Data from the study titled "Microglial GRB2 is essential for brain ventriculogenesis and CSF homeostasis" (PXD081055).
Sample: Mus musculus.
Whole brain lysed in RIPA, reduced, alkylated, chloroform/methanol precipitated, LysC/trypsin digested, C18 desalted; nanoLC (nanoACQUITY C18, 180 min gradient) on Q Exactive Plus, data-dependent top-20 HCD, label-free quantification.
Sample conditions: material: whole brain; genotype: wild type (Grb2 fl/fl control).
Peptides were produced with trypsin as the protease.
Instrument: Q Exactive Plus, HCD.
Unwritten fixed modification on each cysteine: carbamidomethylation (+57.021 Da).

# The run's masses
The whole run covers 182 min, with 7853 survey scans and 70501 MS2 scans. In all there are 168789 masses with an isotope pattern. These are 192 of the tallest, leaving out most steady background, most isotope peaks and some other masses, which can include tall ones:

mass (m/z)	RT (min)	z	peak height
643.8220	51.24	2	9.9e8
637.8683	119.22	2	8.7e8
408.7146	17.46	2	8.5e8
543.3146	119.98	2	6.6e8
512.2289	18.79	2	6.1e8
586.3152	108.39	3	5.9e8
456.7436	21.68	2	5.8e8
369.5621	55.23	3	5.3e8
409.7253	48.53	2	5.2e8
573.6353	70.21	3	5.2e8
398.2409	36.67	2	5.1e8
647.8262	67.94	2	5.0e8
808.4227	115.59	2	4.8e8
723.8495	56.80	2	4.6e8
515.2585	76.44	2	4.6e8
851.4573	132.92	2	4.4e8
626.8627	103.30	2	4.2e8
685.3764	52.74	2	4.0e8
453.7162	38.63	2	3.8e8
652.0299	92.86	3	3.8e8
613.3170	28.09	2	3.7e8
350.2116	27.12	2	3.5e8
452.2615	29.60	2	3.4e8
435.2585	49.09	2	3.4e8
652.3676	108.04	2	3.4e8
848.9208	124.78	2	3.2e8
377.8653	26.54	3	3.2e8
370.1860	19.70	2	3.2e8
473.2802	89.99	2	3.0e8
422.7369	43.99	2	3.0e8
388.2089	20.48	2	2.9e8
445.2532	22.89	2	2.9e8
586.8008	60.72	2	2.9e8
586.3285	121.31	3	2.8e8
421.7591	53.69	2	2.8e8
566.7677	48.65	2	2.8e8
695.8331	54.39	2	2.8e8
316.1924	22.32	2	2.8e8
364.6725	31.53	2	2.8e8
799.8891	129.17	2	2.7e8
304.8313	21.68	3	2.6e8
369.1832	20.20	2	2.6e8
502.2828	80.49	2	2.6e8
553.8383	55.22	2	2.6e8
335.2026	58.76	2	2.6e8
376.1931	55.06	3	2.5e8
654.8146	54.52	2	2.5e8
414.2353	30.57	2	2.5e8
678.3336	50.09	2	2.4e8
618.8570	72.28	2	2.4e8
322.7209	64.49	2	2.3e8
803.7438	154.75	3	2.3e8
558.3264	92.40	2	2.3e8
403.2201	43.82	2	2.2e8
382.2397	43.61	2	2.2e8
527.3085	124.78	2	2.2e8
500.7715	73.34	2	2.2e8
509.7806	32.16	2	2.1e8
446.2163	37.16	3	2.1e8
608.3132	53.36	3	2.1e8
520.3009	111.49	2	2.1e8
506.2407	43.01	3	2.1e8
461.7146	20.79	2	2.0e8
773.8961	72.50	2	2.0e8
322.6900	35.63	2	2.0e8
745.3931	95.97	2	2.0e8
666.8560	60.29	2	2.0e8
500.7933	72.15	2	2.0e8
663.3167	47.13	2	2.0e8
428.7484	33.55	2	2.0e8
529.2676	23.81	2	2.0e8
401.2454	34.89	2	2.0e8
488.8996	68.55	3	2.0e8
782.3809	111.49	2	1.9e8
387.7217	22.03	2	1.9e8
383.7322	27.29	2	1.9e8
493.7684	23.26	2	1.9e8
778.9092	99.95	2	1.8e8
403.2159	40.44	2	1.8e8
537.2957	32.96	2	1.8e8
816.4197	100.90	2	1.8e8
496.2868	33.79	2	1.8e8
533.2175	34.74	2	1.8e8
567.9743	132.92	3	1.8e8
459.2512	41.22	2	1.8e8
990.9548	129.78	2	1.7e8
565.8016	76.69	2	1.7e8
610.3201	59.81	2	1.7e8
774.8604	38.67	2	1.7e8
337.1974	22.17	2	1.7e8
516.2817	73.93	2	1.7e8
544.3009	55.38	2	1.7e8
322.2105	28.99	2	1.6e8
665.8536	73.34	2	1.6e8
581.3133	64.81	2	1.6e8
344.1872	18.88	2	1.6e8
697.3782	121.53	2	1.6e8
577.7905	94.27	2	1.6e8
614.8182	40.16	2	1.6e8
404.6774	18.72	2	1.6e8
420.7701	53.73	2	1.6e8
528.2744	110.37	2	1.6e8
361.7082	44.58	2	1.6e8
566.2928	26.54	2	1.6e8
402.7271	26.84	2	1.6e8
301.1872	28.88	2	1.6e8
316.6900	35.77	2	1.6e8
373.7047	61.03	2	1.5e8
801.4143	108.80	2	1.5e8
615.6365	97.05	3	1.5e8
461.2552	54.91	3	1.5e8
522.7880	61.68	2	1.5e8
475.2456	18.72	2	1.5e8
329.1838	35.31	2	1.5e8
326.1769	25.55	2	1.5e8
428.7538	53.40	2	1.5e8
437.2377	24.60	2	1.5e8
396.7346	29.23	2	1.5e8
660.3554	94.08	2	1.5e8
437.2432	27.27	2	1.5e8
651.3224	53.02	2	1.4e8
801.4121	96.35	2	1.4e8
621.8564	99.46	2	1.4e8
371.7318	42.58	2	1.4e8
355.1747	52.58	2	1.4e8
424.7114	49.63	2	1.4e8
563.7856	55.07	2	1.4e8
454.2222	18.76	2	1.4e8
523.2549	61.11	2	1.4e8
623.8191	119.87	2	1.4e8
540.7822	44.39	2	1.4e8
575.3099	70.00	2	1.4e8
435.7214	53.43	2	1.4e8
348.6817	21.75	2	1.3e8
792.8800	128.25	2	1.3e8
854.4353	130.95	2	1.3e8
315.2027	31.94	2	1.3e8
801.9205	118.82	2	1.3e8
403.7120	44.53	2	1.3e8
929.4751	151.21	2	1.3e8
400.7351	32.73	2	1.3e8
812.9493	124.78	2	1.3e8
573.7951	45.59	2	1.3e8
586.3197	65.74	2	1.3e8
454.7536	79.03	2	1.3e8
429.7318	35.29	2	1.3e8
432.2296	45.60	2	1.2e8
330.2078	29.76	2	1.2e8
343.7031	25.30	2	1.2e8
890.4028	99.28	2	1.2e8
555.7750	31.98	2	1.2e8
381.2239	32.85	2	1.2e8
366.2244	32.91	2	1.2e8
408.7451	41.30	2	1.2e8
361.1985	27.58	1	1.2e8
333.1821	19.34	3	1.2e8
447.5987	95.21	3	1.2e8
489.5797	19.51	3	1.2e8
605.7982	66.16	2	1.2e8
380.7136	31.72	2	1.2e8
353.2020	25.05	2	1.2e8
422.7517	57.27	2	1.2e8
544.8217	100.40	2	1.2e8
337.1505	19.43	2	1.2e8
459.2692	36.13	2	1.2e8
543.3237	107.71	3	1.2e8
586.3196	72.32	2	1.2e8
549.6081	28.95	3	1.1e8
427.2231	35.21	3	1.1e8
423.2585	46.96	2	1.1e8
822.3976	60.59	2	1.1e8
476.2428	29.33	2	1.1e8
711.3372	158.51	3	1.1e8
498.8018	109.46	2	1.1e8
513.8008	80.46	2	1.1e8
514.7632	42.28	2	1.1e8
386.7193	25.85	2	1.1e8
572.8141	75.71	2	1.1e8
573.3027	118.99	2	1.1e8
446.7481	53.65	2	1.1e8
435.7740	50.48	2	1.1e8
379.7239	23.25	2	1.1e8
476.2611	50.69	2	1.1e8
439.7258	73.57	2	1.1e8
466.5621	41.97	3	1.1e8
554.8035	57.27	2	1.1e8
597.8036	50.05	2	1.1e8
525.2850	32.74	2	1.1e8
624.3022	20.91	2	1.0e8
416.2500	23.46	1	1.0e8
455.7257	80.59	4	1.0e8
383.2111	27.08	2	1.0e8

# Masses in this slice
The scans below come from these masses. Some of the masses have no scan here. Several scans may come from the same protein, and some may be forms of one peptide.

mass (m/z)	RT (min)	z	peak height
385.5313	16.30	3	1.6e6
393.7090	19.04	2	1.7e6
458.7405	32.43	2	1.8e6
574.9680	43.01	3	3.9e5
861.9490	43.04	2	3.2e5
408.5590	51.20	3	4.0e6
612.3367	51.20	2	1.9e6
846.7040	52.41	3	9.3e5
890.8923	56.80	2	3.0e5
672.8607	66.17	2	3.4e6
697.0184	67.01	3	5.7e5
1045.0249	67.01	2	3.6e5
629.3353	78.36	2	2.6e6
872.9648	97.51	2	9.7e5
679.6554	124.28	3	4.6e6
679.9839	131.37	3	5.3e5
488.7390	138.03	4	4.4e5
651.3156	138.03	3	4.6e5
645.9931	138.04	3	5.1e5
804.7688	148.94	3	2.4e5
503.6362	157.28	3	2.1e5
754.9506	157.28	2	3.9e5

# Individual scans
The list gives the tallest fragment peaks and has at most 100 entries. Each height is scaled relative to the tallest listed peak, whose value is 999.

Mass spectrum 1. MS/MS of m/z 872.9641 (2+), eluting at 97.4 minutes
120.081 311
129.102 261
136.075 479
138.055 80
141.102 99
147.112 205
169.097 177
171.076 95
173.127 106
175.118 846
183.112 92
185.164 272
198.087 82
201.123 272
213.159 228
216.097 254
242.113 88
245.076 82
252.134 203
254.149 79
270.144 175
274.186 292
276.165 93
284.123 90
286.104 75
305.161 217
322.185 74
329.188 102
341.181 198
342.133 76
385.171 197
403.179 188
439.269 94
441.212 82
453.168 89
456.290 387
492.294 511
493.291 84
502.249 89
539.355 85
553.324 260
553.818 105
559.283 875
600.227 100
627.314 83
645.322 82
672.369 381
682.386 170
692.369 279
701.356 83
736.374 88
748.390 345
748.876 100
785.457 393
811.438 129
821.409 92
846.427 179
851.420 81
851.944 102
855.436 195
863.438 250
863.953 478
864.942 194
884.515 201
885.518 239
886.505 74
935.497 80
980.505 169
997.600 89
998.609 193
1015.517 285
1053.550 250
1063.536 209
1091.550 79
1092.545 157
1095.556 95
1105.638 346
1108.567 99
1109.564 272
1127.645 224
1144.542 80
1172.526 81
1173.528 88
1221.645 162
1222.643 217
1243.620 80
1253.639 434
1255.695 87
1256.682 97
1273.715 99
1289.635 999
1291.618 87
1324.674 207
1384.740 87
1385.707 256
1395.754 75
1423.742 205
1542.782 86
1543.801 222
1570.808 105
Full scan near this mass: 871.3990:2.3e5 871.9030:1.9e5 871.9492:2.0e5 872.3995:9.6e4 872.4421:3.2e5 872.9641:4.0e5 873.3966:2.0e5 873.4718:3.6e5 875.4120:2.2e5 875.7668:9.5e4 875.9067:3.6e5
Marked peaks:
y1 +R 175.12
y2 +F 322.19
y4 +AV 492.29
y6 +AE 692.37
y7 +E 821.41
y9 +EL 1063.54
y11 +PE 1289.64
y11^2 645.32
b2 +VL 213.16
b4 +SR 456.29
b6 +PE 682.39
b7 +E 811.44
b9 +LE 1053.55
b11 +AE 1253.64
b11^2 627.31
b12 +A 1324.67
b13 +V 1423.74
b14 +F 1570.81
y2-17 305.16
b4-17 439.27
a2 185.16
prec-18^2 863.95
imm(F) 120.08
Match: VLSRPEELEAEAVFR (confidence 99%)
Protein: Dihydropyrimidinase-related protein 3 (Dpysl3, Q62188)

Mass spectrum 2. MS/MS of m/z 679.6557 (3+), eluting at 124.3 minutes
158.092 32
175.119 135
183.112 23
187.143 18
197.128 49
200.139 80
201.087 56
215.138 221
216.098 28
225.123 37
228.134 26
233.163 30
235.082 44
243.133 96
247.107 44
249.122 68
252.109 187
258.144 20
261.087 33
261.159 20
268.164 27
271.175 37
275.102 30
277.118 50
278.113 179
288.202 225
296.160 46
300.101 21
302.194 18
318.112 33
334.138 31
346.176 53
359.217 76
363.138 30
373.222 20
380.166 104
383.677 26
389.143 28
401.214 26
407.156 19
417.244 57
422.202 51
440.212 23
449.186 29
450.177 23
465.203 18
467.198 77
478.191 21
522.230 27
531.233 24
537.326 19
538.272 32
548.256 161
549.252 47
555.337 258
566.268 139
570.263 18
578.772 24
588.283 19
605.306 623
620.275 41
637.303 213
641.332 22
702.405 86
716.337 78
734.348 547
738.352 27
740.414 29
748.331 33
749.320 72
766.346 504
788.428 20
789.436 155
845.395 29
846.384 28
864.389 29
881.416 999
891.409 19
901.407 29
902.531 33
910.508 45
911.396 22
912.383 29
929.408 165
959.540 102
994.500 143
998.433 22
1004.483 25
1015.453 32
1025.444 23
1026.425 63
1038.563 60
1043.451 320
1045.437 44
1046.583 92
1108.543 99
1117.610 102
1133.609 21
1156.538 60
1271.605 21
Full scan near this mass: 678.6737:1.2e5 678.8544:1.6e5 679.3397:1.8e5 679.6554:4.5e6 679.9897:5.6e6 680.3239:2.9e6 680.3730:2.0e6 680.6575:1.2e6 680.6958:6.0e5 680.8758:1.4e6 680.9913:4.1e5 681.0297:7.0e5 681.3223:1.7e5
Marked peaks:
y1 +R 175.12
y2 +L 288.20
y3 +E 417.24
y5 +GM 605.31
y6 +E 734.35
y7 +F 881.42
y8 +I 994.50
y9 +N 1108.54
y10 +Y 1271.61
b2 +NH 252.11
b3 +Q 380.17
b4 +S 467.20
b5 +V 566.27
b6 +A 637.30
b7 +E 766.35
b7^2 383.68
b8 +Y 929.41
b8^2 465.20
b9 +N 1043.45
b9^2 522.23
b10 +I 1156.54
b10^2 578.77
y1-17 158.09
y2-17 271.18
y5-17 588.28
y6-18 716.34
y7-17 864.39
b2-17 235.08
b3-17 363.14
b4-18 449.19
b5-18 548.26
b6-17 620.28
b7-18 748.33
b7-17 749.32
b8-18 911.40
b8-17 912.38
b9-18 1025.44
b9-17 1026.43
b10-17^2 570.26
a5 538.27
a7 738.35
a8 901.41
a9 1015.45
int. NI-28 200.14
int. AE 201.09
int. EL-28 215.14
int. QS 216.10
int. EL-18 225.12
int. NI 228.13
int. IF-28 233.16
int. EL 243.13
int. FE-28 249.12
int. SVA 258.14
int. ME 261.09
int. IF 261.16
int. FE 277.12
int. YN 278.11
int. EGM-18 300.10
int. EGM 318.11
int. FEG 334.14
int. EYN-18 389.14
int. EYN 407.16
int. AEYN 478.19
Match: NHQSVAEYNIFEGMELR (confidence 99%)
Protein: Dihydropyrimidinase-related protein 3 (Dpysl3, Q62188)

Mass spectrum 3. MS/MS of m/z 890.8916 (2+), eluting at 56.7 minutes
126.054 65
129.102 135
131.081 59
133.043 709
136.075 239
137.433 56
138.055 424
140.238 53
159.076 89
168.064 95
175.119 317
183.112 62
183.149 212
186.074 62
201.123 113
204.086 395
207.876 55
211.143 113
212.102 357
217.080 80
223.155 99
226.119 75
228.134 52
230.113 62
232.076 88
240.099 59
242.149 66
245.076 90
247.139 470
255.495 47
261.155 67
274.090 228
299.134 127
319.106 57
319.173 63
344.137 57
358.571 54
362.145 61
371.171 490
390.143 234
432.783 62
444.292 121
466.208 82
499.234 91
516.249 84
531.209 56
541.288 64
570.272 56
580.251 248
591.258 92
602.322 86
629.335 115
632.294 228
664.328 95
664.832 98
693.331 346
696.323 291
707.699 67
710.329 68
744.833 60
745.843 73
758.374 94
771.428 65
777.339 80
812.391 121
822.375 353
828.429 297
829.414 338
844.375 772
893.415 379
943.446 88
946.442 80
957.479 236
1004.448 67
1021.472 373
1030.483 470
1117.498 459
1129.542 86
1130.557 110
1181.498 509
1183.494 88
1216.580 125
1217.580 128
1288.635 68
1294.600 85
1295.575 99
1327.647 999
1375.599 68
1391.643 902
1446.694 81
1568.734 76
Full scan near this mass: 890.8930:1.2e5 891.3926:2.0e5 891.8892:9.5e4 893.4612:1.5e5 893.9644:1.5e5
Marked peaks:
y1 +R 175.12
y3 +GS 319.17
y4 +M[+15.9949] 466.21
y5 +N 580.25
y6 +L 693.33
y7 +E 822.38
y8 +A 893.42
y9 +Q 1021.47
y10 +C 1181.50
y10^2 591.26
y11 +L 1294.60
y12 +P 1391.64
y12^2 696.32
b2 +AS 159.08
b3 +A 230.11
b4 +C 390.14
y5-64 516.25
y6-64 629.34
y7-64 758.37
y8-64 829.41
y9-64 957.48
y9-17 1004.45
y10-64 1117.50
y12-64 1327.65
y12-64^2 664.33
b3-18 212.10
a2 131.08
int. SAC 319.11
int. PLCQ 499.23
int. CPLC 531.21
int. PLCQA 570.27
imm(C(cam)) 133.04
y12-64^2 13C 664.83
Match: ASACPLCQAELNM[+15.9949]GSR (confidence 99%)
Protein: Protein bassoon (Bsn, O88737)

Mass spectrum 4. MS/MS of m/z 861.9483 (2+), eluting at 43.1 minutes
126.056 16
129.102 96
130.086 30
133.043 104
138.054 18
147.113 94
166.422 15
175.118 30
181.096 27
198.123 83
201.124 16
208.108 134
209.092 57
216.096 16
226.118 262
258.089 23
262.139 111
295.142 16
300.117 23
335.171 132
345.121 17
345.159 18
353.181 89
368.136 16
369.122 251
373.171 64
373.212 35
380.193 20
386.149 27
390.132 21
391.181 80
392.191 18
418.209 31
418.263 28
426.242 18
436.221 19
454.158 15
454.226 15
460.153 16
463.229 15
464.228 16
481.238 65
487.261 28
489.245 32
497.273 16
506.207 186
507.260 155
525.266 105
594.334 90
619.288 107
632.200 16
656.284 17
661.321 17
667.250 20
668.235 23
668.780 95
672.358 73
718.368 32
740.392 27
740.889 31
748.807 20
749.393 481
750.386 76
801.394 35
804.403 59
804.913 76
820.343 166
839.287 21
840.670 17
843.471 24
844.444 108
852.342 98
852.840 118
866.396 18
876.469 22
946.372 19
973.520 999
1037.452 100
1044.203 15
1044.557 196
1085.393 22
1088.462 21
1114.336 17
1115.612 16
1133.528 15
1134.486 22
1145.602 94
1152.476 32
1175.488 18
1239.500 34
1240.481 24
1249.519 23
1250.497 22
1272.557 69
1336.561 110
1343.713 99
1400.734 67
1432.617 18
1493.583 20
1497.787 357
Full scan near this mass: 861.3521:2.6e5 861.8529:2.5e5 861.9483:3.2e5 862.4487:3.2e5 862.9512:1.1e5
Marked peaks:
y1 +R 175.12
y4 +GPP 426.24
y5 +A 497.27
y6 +P 594.33
y9 +GPQ 876.47
y10 +P 973.52
y10^2 487.26
y11 +A 1044.56
y12 +T 1145.60
y14 +PT 1343.71
y14^2 672.36
y15 +G 1400.73
y16 +P 1497.79
y16^2 749.39
b2 +PQ 226.12
b4 +PG 380.19
b8 750.39
y16-18^2 740.39
y16-17^2 740.89
y17-18^2 804.40
y17-17^2 804.91
b2-18 208.11
b2-17 209.09
b7-18 661.32
a2 198.12
int. PGPT 353.18
int. PGPTT 454.23
int. PGPTTA 525.27
Match: PQPGPTTAPGPQPAGPPR (confidence 98%)
Protein: Protein bassoon (Bsn, O88737)

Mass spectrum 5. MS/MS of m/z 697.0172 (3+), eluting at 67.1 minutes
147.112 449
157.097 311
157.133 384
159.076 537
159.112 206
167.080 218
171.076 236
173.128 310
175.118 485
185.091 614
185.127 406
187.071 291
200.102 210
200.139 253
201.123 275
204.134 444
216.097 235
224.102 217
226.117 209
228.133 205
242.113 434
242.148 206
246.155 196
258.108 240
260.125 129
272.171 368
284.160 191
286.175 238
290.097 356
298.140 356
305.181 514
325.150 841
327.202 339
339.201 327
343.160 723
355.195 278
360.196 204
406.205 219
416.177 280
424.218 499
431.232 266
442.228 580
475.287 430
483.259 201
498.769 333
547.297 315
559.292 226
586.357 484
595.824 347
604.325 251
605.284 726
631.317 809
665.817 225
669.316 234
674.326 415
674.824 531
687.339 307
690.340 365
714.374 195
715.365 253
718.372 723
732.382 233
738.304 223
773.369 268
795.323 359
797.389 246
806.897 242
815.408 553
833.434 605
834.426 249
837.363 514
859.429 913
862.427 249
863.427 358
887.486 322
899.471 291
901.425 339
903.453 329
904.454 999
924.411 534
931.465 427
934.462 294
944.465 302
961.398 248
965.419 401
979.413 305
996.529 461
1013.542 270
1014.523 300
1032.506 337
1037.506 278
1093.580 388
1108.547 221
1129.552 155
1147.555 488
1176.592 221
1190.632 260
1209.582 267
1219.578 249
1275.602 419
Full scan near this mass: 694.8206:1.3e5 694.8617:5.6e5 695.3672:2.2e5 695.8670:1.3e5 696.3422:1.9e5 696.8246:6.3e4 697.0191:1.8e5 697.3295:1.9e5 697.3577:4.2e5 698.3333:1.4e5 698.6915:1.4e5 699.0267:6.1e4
Marked peaks:
y1 +K 147.11
y2 +G 204.13
y3 +T 305.18
y5 +GL 475.29
y6 +E 604.33
y7 +Q 732.38
y8 +T 833.43
y11 +GEQ 1147.56
y13 +GA 1275.60
y17^2 815.41
b2 +SA 159.08
b3 +T 260.13
y4-17^2 201.12
y7-18 714.37
y7-17 715.37
y9-17 944.47
y11-18 1129.55
y17-17^2 806.90
b3-18 242.11
b4-18 343.16
b5-18 442.23
int. GLG 228.13
int. LGA 242.15
int. AGE 258.11
int. VPS 284.16
int. PSGL 355.20
int. GEQT 416.18
int. PSGLGA 483.26
Match: SATTVPSGLGAGEQTQEGLTGK (confidence 99%)
Protein: Protein bassoon (Bsn, O88737)

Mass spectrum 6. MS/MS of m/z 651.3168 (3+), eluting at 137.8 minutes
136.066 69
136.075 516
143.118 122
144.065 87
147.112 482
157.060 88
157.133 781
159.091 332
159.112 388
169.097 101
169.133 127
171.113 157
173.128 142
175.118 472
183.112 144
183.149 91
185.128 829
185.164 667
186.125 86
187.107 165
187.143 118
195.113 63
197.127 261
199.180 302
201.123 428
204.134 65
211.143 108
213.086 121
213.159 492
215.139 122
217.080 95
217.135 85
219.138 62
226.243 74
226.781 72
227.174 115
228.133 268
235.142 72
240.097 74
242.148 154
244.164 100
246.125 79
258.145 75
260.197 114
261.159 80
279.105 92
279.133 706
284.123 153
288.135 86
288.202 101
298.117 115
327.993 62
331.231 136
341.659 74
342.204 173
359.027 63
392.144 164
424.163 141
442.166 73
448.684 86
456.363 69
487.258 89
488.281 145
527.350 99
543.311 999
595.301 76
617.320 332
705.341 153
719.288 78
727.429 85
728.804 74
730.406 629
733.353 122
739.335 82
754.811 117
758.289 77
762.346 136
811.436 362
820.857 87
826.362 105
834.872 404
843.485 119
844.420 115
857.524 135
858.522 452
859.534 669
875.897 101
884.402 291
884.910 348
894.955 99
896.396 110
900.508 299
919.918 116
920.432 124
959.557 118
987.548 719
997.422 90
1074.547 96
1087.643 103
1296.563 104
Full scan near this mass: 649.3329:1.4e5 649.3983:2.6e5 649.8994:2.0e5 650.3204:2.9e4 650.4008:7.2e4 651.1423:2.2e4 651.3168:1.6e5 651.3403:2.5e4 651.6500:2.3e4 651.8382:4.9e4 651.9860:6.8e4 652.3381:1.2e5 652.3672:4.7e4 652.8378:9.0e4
Marked peaks:
y1 +K 147.11
y2 +L 260.20
y3 +A 331.23
y5 +PD 543.31
y7 +WD 844.42
y12^2 705.34
y15^2 +GSD 834.87
y16^2 +V 884.40
y17^2 +A 919.92
b2 +IA 185.13
y15-17^2 826.36
y16-17^2 875.90
a2 157.13
int. AVG 228.13
int. PDA 284.12
imm(W) 159.09
y16^2 13C 884.91
Match: IAVGSDSDLVIWDPDALK with a calcium ion in place of two protons (+37.947 Da); the site is not settled (confidence 90%)
Protein: Dihydropyrimidinase-related protein 3 (Dpysl3, Q62188)

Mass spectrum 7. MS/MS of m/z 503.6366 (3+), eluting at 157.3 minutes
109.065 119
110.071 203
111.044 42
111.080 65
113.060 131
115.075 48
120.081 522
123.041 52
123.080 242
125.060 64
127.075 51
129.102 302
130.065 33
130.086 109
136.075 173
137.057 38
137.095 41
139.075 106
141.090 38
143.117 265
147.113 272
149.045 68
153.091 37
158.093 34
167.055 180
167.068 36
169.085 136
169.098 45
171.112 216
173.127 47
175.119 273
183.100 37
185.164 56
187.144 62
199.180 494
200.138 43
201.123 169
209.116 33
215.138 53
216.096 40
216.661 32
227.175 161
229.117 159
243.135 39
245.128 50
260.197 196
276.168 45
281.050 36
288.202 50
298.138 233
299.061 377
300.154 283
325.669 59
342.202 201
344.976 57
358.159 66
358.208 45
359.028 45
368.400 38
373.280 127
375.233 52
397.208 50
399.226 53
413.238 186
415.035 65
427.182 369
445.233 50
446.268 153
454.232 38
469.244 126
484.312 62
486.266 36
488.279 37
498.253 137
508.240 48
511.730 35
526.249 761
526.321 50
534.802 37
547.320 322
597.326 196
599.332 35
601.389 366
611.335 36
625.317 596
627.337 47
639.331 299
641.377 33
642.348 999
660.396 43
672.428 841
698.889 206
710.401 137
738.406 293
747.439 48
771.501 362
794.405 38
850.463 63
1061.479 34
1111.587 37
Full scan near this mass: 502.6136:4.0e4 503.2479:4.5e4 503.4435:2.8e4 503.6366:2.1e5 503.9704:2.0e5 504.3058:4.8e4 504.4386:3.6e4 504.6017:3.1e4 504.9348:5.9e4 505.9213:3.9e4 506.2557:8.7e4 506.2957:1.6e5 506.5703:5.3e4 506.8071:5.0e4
Marked peaks:
y1 +K 147.11
y2 +L 260.20
y3 +L 373.28
y3^2 187.14
y5 +VE 601.39
y6 +A 672.43
y7 +V 771.50
b4 397.21
b5 +E 526.25
b6 +V 625.32
b7 +L 738.41
y1-18 129.10
y1-17 130.09
y4-18 484.31
b5-18 508.24
a5 498.25
a6 597.33
int. PAE 298.14
int. AVE 300.15
int. EVL 342.20
int. EEV 358.16
int. VAVE 399.23
int. AVEL 413.24
int. PAEE 427.18
int. PAEEVL 639.33
Match: VPAEEVLVAVELLK (confidence 98%)
Protein: Charged multivesicular body protein 7 (Chmp7, Q8R1T1)

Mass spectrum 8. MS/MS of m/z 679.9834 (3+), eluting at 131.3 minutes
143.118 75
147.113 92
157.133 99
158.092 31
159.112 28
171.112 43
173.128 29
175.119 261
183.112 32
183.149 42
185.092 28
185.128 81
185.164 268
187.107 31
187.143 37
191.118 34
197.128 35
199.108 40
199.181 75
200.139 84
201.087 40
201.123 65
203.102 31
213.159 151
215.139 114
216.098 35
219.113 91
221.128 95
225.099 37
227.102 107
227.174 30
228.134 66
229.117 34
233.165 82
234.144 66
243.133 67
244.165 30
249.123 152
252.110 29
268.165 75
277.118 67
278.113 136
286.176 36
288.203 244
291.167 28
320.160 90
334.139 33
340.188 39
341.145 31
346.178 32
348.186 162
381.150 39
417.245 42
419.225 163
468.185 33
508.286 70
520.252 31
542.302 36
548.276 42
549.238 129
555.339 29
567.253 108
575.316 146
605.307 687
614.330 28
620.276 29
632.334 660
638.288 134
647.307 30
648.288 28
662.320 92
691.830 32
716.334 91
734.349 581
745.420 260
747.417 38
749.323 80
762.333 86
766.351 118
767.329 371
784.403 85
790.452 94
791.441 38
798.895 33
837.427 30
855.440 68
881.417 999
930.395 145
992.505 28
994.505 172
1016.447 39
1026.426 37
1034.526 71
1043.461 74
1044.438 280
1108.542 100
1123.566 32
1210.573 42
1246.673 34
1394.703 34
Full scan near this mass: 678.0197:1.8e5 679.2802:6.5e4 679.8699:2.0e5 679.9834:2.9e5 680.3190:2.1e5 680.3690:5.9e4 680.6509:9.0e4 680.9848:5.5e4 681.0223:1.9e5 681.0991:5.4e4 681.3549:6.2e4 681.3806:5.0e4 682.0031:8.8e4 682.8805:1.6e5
Relative to scan 2, this peptide measures about 0.98 Da heavier. Shared peaks include that scan's y1, y2, y3, y5, y6, y7, y8 and y9. Moved by the same mass: that scan's b3 to 381.15, b4 to 468.19, b5 to 567.25, b6 to 638.29, b7 to 767.33.
Marked peaks:
y1 +R 175.12
y2 +L 288.20
y3 +E 417.25
y5 +GM 605.31
y6 +E 734.35
y7 +F 881.42
y8 +I 994.51
y9 +N 1108.54
b3 +N[+0.9840]HQ 381.15
b4 +S 468.19
b5 +V 567.25
b6 +A 638.29
b7 +E 767.33
b8 +Y 930.40
b9 +N 1044.44
y1-17 158.09
y6-18 716.33
y11-18^2 691.83
b5-18 549.24
b6-18 620.28
b7-18 749.32
b9-18 1026.43
a2 225.10
a9 1016.45
int. VA-28 143.12
int. SV-28 159.11
int. VA 171.11
int. SV 187.11
int. NI-28 200.14
int. AE 201.09
int. EL-28 215.14
int. QS 216.10
int. NI 228.13
int. EL 243.13
int. FE-28 249.12
int. FE 277.12
int. YN 278.11
int. FEG 334.14
Match: N[+0.9840]HQSVAEYNIFEGMELR (confidence 85%) / NHQ[+0.9840]SVAEYNIFEGMELR (confidence 10%)
The site of the modification is ambiguous.
Protein: Dihydropyrimidinase-related protein 3 (Dpysl3, Q62188)

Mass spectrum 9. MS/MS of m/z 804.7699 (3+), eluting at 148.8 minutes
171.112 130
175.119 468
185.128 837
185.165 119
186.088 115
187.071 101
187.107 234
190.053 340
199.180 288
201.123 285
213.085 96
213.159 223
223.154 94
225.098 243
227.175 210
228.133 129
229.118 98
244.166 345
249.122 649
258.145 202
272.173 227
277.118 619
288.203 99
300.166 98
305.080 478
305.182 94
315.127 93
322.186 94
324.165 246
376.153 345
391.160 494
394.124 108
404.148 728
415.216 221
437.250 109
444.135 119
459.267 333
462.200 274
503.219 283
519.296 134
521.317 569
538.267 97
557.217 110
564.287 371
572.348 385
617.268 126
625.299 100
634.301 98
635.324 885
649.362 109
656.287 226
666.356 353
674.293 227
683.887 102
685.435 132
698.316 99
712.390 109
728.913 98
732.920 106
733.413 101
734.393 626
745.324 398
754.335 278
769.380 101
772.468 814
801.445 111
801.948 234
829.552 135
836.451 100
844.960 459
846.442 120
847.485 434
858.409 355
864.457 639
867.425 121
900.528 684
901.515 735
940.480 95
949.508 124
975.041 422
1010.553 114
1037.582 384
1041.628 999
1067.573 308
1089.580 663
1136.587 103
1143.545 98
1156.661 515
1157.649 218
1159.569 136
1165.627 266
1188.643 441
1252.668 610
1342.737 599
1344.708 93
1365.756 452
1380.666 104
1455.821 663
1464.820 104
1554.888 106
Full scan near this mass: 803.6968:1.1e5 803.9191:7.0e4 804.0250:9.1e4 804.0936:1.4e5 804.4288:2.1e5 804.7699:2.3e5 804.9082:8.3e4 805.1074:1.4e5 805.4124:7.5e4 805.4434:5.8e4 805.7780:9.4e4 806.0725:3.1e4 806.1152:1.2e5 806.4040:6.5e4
Marked peaks:
y3 +SAK 305.18
y8 829.55
y10 +PD 1041.63
y10^2 521.32
y11 +D 1156.66
y12 +W 1342.74
y13 +I 1455.82
y14 +V 1554.89
b2 +IA 185.13
y2-17 201.12
int. AVG 228.13
int. VSA 258.15
int. SDLV 415.22
Match: IAVGSDSDLVIWDPDALKIVSAK (confidence 90%)
Protein: Dihydropyrimidinase-related protein 3 (Dpysl3, Q62188)

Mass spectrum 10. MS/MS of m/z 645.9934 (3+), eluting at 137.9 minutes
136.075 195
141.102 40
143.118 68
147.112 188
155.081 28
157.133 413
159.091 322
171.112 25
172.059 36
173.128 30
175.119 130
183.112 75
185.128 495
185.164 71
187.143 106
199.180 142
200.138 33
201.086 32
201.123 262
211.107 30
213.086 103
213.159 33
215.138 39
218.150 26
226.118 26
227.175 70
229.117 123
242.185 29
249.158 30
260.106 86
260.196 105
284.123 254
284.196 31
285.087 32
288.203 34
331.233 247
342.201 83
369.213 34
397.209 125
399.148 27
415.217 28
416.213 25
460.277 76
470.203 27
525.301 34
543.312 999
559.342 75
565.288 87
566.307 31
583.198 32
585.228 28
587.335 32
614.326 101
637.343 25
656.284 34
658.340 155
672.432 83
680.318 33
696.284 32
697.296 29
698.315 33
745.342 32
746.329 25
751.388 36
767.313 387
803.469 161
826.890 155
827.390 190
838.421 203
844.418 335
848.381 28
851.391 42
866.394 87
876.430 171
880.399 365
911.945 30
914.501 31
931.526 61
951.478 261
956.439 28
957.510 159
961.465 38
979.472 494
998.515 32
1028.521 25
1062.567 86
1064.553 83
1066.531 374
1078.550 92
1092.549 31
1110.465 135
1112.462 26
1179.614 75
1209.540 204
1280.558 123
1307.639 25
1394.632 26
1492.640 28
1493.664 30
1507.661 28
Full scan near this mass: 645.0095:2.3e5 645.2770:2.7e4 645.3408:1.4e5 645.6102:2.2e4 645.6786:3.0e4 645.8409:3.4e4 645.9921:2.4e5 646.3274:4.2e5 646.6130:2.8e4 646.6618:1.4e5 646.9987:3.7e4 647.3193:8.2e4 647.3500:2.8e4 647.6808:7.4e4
Compared with scan 6, the neutral mass is about 15.97 Da lighter. Recurring here: that scan's b2, y1, y2, y3, y5 and y7. Shifted by that mass, divided by the ion's charge: that scan's y15^2 to 826.89, y16^2 to 876.43, y17^2 to 911.95.
Marked peaks:
y1 +K 147.11
y2 +L 260.20
y3 +A 331.23
y5 +PD 543.31
y6 +D 658.34
y7 +W 844.42
y8 +I 957.51
y15^2 826.89
y16^2 +V 876.43
y17^2 +A 911.95
b2 +IA 185.13
b3 +V 284.20
b8 767.31
b9 +L 880.40
b10 +V 979.47
b11 +I 1092.55
y2-18 242.19
y5-18 525.30
y7-17 827.39
b10-18 961.47
a2 157.13
a10 951.48
a11 1064.55
int. AV-28 143.12
int. AV 171.11
int. LV-28 185.16
int. DL-28 201.12
int. DP 213.09
int. LV 213.16
int. DL 229.12
int. PDA 284.12
int. PDAL 397.21
int. DPDA 399.15
int. SDLV 415.22
imm(W) 159.09
Match: IAVGSDSDLVIWDPDALK with a sodium ion in place of a proton (+21.982 Da) (unlocalised) (confidence 90%)
Protein: Dihydropyrimidinase-related protein 3 (Dpysl3, Q62188)

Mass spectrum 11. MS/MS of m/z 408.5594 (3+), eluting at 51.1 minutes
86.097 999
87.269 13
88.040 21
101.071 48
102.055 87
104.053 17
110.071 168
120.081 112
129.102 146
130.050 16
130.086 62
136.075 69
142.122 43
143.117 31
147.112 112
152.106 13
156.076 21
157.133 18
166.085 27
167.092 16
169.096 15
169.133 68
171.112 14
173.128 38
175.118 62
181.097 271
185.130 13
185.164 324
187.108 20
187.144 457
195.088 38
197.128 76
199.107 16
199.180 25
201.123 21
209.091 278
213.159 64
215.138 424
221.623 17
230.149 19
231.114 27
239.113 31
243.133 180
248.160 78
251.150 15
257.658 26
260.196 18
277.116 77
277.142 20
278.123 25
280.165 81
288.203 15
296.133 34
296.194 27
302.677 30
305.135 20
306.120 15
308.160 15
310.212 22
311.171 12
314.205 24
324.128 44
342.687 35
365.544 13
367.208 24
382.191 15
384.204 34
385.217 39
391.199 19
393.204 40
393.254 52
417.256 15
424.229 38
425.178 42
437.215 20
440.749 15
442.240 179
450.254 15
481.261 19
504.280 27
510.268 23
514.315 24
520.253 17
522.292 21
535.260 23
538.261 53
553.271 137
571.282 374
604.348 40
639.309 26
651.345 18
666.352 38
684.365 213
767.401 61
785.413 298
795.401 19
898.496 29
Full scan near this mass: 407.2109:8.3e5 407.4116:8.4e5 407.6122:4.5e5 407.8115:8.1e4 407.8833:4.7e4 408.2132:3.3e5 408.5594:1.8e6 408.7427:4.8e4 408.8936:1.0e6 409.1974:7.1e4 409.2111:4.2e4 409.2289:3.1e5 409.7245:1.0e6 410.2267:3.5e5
Marked peaks:
y1 +K 147.11
y2 +T 248.16
y3 +H 385.22
y4 +G 442.24
y4^2 221.62
y5 +E 571.28
y6 +L 684.37
y6^2 342.69
y7 +T 785.41
y8 +I 898.50
y10^3 +PV 365.54
y1-18 129.10
y1-17 130.09
y2-18 230.15
y3-18 367.21
y4-18 424.23
y5-18 553.27
y5-18^2 277.14
y6-18 666.35
y7-18 767.40
y7-18^2 384.20
y8-18^2 440.75
b2-18 209.09
b3-18 308.16
b5-18 522.29
a1 102.06
a2 199.11
int. GH-28 167.09
int. PV-28 169.13
int. VI-28 185.16
int. IT-28 187.14
int. GH 195.09
int. PV 197.13
int. VI 213.16
int. IT 215.14
int. HT 239.11
int. LE 243.13
int. GHT-18 278.12
int. GHT 296.13
int. VIT-18 296.19
int. EGH-18 306.12
int. PVI 310.21
int. VIT 314.21
int. EGH 324.13
int. EGHT 425.18
int. LEGH 437.22
imm(L/I) 86.10
imm(H) 110.07
Match: EPVITLEGHTK (confidence 99%)
Protein: Coronin-1A (Coro1a, O89053)

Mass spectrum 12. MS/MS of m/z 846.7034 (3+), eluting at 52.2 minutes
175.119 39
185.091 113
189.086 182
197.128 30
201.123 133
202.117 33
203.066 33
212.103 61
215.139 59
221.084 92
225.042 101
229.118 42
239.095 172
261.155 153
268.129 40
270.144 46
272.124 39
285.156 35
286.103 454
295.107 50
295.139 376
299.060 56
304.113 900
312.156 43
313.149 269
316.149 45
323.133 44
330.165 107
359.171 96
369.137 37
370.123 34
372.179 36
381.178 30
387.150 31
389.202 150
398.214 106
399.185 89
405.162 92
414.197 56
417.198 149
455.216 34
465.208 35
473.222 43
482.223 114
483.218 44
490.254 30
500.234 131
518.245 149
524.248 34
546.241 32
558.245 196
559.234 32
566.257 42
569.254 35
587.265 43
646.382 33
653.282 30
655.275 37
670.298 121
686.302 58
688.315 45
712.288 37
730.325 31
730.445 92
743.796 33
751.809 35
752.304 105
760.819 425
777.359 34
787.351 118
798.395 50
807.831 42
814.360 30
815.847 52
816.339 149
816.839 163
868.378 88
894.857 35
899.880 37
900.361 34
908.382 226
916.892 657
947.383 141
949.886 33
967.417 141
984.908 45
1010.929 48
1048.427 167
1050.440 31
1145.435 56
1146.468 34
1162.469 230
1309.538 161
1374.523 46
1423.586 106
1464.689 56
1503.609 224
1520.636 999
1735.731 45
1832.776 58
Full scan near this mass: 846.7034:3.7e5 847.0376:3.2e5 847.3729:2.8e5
Marked peaks:
y2 +NK 261.16
y3 +H 398.21
y4 +C 558.25
y5 +Q 686.30
y6 +T 787.35
y7 +C 947.38
y8 +T 1048.43
y9 +N 1162.47
y10 +F 1309.54
y10^2 655.28
y11 +N 1423.59
y11^2 712.29
y12 +P 1520.64
y12^2 760.82
y14 +SQ 1735.73
y15 +P 1832.78
y15^2 916.89
y16^2 +T 967.42
y17^2 +S 1010.93
b2 +TS 189.09
b3 +D 304.11
b4 +L 417.20
b5 +T 518.25
y9-17 1145.44
y12-17 1503.61
y12-18^2 751.81
y12-17^2 752.30
y13-18^2 815.85
y13-17^2 816.34
y15-17^2 908.38
b3-18 286.10
b4-18 399.19
b5-18 500.23
b6-18 587.27
b7-18 688.32
a4 389.20
int. PS 185.09
int. LT-18 197.13
int. DL-28 201.12
int. SD 203.07
int. PN 212.10
int. LT 215.14
int. DL 229.12
int. PSQ-18 295.14
int. DLT-18 312.16
int. PSQ 313.15
int. SDL 316.15
int. DLT 330.17
int. PNF 359.17
int. TPSQ 414.20
int. PSQPN 524.25
y13-17^2 13C 816.84
Match: TSDLTSTPSQPNFNTCTQCHNK (confidence 99%)
Protein: Protein bassoon (Bsn, O88737)

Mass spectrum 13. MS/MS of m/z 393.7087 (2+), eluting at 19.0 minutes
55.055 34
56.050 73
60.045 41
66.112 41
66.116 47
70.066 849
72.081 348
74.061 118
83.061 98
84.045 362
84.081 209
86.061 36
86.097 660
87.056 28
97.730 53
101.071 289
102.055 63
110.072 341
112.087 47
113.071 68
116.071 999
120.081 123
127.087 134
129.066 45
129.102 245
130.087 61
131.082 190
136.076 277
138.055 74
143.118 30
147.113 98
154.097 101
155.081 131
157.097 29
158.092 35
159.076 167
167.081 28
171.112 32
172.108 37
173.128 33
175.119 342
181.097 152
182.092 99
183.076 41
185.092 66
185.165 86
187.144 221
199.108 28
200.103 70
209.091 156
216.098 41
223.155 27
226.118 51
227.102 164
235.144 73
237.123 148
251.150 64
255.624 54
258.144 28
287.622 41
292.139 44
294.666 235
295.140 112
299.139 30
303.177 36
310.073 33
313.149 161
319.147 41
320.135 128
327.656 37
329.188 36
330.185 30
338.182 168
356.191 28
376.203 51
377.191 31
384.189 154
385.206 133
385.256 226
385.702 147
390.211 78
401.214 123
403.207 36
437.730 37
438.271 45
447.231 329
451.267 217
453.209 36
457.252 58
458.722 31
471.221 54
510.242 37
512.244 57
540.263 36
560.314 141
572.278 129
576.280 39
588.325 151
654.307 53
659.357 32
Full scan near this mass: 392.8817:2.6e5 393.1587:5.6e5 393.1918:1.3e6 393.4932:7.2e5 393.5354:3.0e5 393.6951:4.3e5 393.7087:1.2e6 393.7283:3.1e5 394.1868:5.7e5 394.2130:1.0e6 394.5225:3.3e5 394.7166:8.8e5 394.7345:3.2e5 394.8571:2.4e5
Marked peaks:
y1 +R 175.12
y2 +Q 303.18
y3 +S 390.21
y4 +G 447.23
y5 +L 560.31
y6^2 +P 329.19
b2 +EP 227.10
y1-17 158.09
b2-18 209.09
a1 102.06
a2 199.11
int. LGS 258.14
imm(S) 60.05
imm(P) 70.07
imm(E-18) 84.05
imm(L/I) 86.10
imm(Q) 101.07
imm(R-17) 112.09
Match: EPLGSQR (confidence 98%)
Protein: Protein bassoon (Bsn, O88737)

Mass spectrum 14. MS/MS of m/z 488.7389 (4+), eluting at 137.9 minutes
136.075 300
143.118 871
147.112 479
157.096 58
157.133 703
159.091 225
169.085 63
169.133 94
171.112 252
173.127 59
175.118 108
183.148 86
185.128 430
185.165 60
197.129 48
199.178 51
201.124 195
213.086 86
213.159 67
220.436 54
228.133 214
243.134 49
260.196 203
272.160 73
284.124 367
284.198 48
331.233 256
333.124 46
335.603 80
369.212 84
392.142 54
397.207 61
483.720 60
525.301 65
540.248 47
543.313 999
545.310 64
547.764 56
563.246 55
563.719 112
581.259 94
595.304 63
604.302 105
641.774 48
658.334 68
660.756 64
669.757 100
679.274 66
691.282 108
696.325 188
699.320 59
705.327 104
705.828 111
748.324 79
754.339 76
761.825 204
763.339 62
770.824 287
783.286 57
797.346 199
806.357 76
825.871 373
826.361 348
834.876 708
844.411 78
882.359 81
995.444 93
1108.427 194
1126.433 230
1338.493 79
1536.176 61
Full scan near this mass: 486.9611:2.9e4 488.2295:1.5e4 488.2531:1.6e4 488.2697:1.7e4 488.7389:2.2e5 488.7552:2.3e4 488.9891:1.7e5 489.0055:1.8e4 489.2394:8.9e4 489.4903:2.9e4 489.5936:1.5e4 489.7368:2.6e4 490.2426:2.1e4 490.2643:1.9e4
Same neutral mass as scan 6, at another charge and at about the same time. The peaks in common include scan 6's b2, y1, y2, y3, y5, y7, y12^2 and y15^2.
Marked peaks:
y1 +K 147.11
y2 +L 260.20
y3 +A 331.23
y5 +PD 543.31
y5^2 272.16
y6 +D 658.33
y7 +W 844.41
y12^2 705.33
y14^2 +SD 806.36
y15^2 +G 834.88
b2 +IA 185.13
b3 +V 284.20
b8 783.29
b10 +LV 995.44
y5-18 525.30
y12-18^2 696.33
y13-17^2 754.34
y14-18^2 797.35
y15-18^2 825.87
y15-17^2 826.36
a2 157.13
int. AV-28 143.12
int. VG 157.10
int. AV 171.11
int. LV-28 185.17
int. DP 213.09
int. LV 213.16
int. AVG 228.13
int. PDA 284.12
int. PDAL 397.21
imm(W) 159.09
y12^2 13C 705.83
Match: IAVGSDSDLVIWDPDALK, carrying a calcium ion in place of two protons (+37.947 Da) at an undetermined site (confidence 90%)
Protein: Dihydropyrimidinase-related protein 3 (Dpysl3, Q62188)

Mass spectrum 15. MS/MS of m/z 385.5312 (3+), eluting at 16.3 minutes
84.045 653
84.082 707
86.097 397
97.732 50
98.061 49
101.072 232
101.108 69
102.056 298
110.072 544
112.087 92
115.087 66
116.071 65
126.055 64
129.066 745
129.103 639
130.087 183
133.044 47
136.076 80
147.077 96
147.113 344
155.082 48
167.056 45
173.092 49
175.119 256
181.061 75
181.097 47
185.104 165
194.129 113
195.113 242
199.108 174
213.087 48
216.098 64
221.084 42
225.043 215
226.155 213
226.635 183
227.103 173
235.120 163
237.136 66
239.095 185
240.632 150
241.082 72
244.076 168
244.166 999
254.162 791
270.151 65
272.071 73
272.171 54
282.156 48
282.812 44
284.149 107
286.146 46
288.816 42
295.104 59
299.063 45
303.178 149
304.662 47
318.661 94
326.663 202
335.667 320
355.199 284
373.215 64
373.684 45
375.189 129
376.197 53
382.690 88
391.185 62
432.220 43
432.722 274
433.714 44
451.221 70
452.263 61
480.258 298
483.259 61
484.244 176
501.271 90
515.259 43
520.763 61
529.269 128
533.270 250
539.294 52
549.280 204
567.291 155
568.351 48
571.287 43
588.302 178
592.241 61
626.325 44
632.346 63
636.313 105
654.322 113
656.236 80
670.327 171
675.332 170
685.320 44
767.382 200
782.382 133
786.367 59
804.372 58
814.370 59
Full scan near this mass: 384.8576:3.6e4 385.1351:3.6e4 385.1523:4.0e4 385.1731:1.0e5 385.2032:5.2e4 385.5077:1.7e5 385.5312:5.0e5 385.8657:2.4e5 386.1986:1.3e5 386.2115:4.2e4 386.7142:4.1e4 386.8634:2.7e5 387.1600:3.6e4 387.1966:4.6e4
Marked peaks:
y1 +K 147.11
y2 +P 244.17
y4 +QE 501.27
y5 +S 588.30
y6 +S 675.33
y7 +E 804.37
y8^2 +P 451.22
y9^2 +R 529.27
b2 +PR 254.16
b4 +PE 480.26
b4^2 240.63
b5 +S 567.29
b5^2 284.15
b6 +S 654.32
b7 +Q 782.38
y1-18 129.10
y1-17 130.09
y2-18 226.16
y3-18 355.20
y4-18 483.26
y4-17 484.24
y7-18 786.37
b2-17 237.14
b5-18 549.28
b6-18 636.31
b6-18^2 318.66
b7-18^2 382.69
a4 452.26
a5 539.29
a6 626.33
imm(E-18) 84.05
imm(K-17) 84.08
imm(Q) 101.07
imm(K) 101.11
imm(E) 102.06
imm(R-17) 112.09
Match: PRPESSQEPK (confidence 99%)
Protein: Protein bassoon (Bsn, O88737)

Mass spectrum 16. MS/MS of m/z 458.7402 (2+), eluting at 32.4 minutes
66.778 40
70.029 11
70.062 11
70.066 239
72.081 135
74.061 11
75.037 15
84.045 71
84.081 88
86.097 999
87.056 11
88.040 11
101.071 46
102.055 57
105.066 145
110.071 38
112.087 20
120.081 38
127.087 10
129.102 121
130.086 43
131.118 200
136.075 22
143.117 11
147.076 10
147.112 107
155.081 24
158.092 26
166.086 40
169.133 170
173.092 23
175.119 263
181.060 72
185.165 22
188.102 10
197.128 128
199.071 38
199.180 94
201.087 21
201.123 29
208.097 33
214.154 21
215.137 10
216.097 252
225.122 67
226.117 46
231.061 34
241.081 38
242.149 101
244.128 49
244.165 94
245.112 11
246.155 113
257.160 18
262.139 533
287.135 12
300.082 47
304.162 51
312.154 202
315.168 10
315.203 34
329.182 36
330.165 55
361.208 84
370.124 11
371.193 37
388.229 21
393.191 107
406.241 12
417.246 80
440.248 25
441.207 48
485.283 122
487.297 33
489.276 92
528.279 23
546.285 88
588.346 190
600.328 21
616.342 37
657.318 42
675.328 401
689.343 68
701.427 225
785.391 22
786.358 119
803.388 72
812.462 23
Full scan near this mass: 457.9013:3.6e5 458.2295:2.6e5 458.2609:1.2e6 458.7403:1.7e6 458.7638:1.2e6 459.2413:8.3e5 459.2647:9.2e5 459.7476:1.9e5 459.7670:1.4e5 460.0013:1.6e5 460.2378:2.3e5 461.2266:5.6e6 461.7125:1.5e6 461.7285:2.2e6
Marked peaks:
y1 +R 175.12
y2 +E 304.16
y3 +L 417.25
y4 +E 546.29
y5 +E 675.33
y6 +Q 803.39
b2 +LQ 242.15
b3 +E 371.19
y1-17 158.09
y2-17 287.14
y4-18 528.28
y5-18 657.32
y6-17 786.36
y6-18^2 393.19
b2-17 225.12
a2 214.15
imm(E-18) 84.05
imm(L/I) 86.10
imm(Q) 101.07
imm(E) 102.06
imm(R-17) 112.09
Match: LQEELER (confidence 99%)
Protein: Protein bassoon (Bsn, O88737) (or a close relative)
Looks chimeric with: SQIVTNVR/2 at m/z 458.76, with b2 216.10, b3 329.18, y3 388.23, y4 489.28, y5 588.35, y6 701.43

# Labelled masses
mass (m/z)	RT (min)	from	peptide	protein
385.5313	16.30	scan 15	PRPESSQEPK	Bsn
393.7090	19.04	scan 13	EPLGSQR	Bsn
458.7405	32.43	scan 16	LQEELER	Bsn (or a close relative)
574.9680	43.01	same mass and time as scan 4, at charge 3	PQPGPTTAPGPQPAGPPR	Bsn
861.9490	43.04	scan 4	PQPGPTTAPGPQPAGPPR	Bsn
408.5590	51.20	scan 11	EPVITLEGHTK	Coro1a
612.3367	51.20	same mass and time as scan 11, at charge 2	EPVITLEGHTK	Coro1a
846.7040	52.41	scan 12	TSDLTSTPSQPNFNTCTQCHNK	Bsn
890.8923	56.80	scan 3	ASACPLCQAELNM[+15.9949]GSR	Bsn
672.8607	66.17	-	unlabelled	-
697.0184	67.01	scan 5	SATTVPSGLGAGEQTQEGLTGK	Bsn
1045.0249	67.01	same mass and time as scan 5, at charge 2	SATTVPSGLGAGEQTQEGLTGK	Bsn
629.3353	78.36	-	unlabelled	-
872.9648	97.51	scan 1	VLSRPEELEAEAVFR	Dpysl3
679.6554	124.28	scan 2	NHQSVAEYNIFEGMELR	Dpysl3
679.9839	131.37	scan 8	N[+0.9840]HQSVAEYNIFEGMELR (site uncertain)	Dpysl3
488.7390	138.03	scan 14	IAVGSDSDLVIWDPDALK + a calcium ion in place of two protons (+37.947 Da) (site open)	Dpysl3
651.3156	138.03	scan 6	IAVGSDSDLVIWDPDALK + a calcium ion in place of two protons (+37.947 Da) (site open)	Dpysl3
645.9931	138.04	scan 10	IAVGSDSDLVIWDPDALK + a sodium ion in place of a proton (+21.982 Da) (site open)	Dpysl3
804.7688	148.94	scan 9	IAVGSDSDLVIWDPDALKIVSAK	Dpysl3
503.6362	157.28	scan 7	VPAEEVLVAVELLK	Chmp7
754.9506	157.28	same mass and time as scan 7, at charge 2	VPAEEVLVAVELLK	Chmp7

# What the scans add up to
- Scans 1, 2, 6, 8, 9, 10 and 14: 4 peptides of Dihydropyrimidinase-related protein 3 (Dpysl3, Q62188). These scans cover residues 224-238 and 401-440 of its 570 residues.
- Scans 3, 4, 5, 12, 13, 15 and 16: 7 peptides of Protein bassoon (Bsn, O88737). These scans cover residues 81-87, 172-193, 326-347, 461-476, 895-904, 2398-2404 and 3836-3853 of its 3942 residues. 1 of the peptides could also come from a close relative.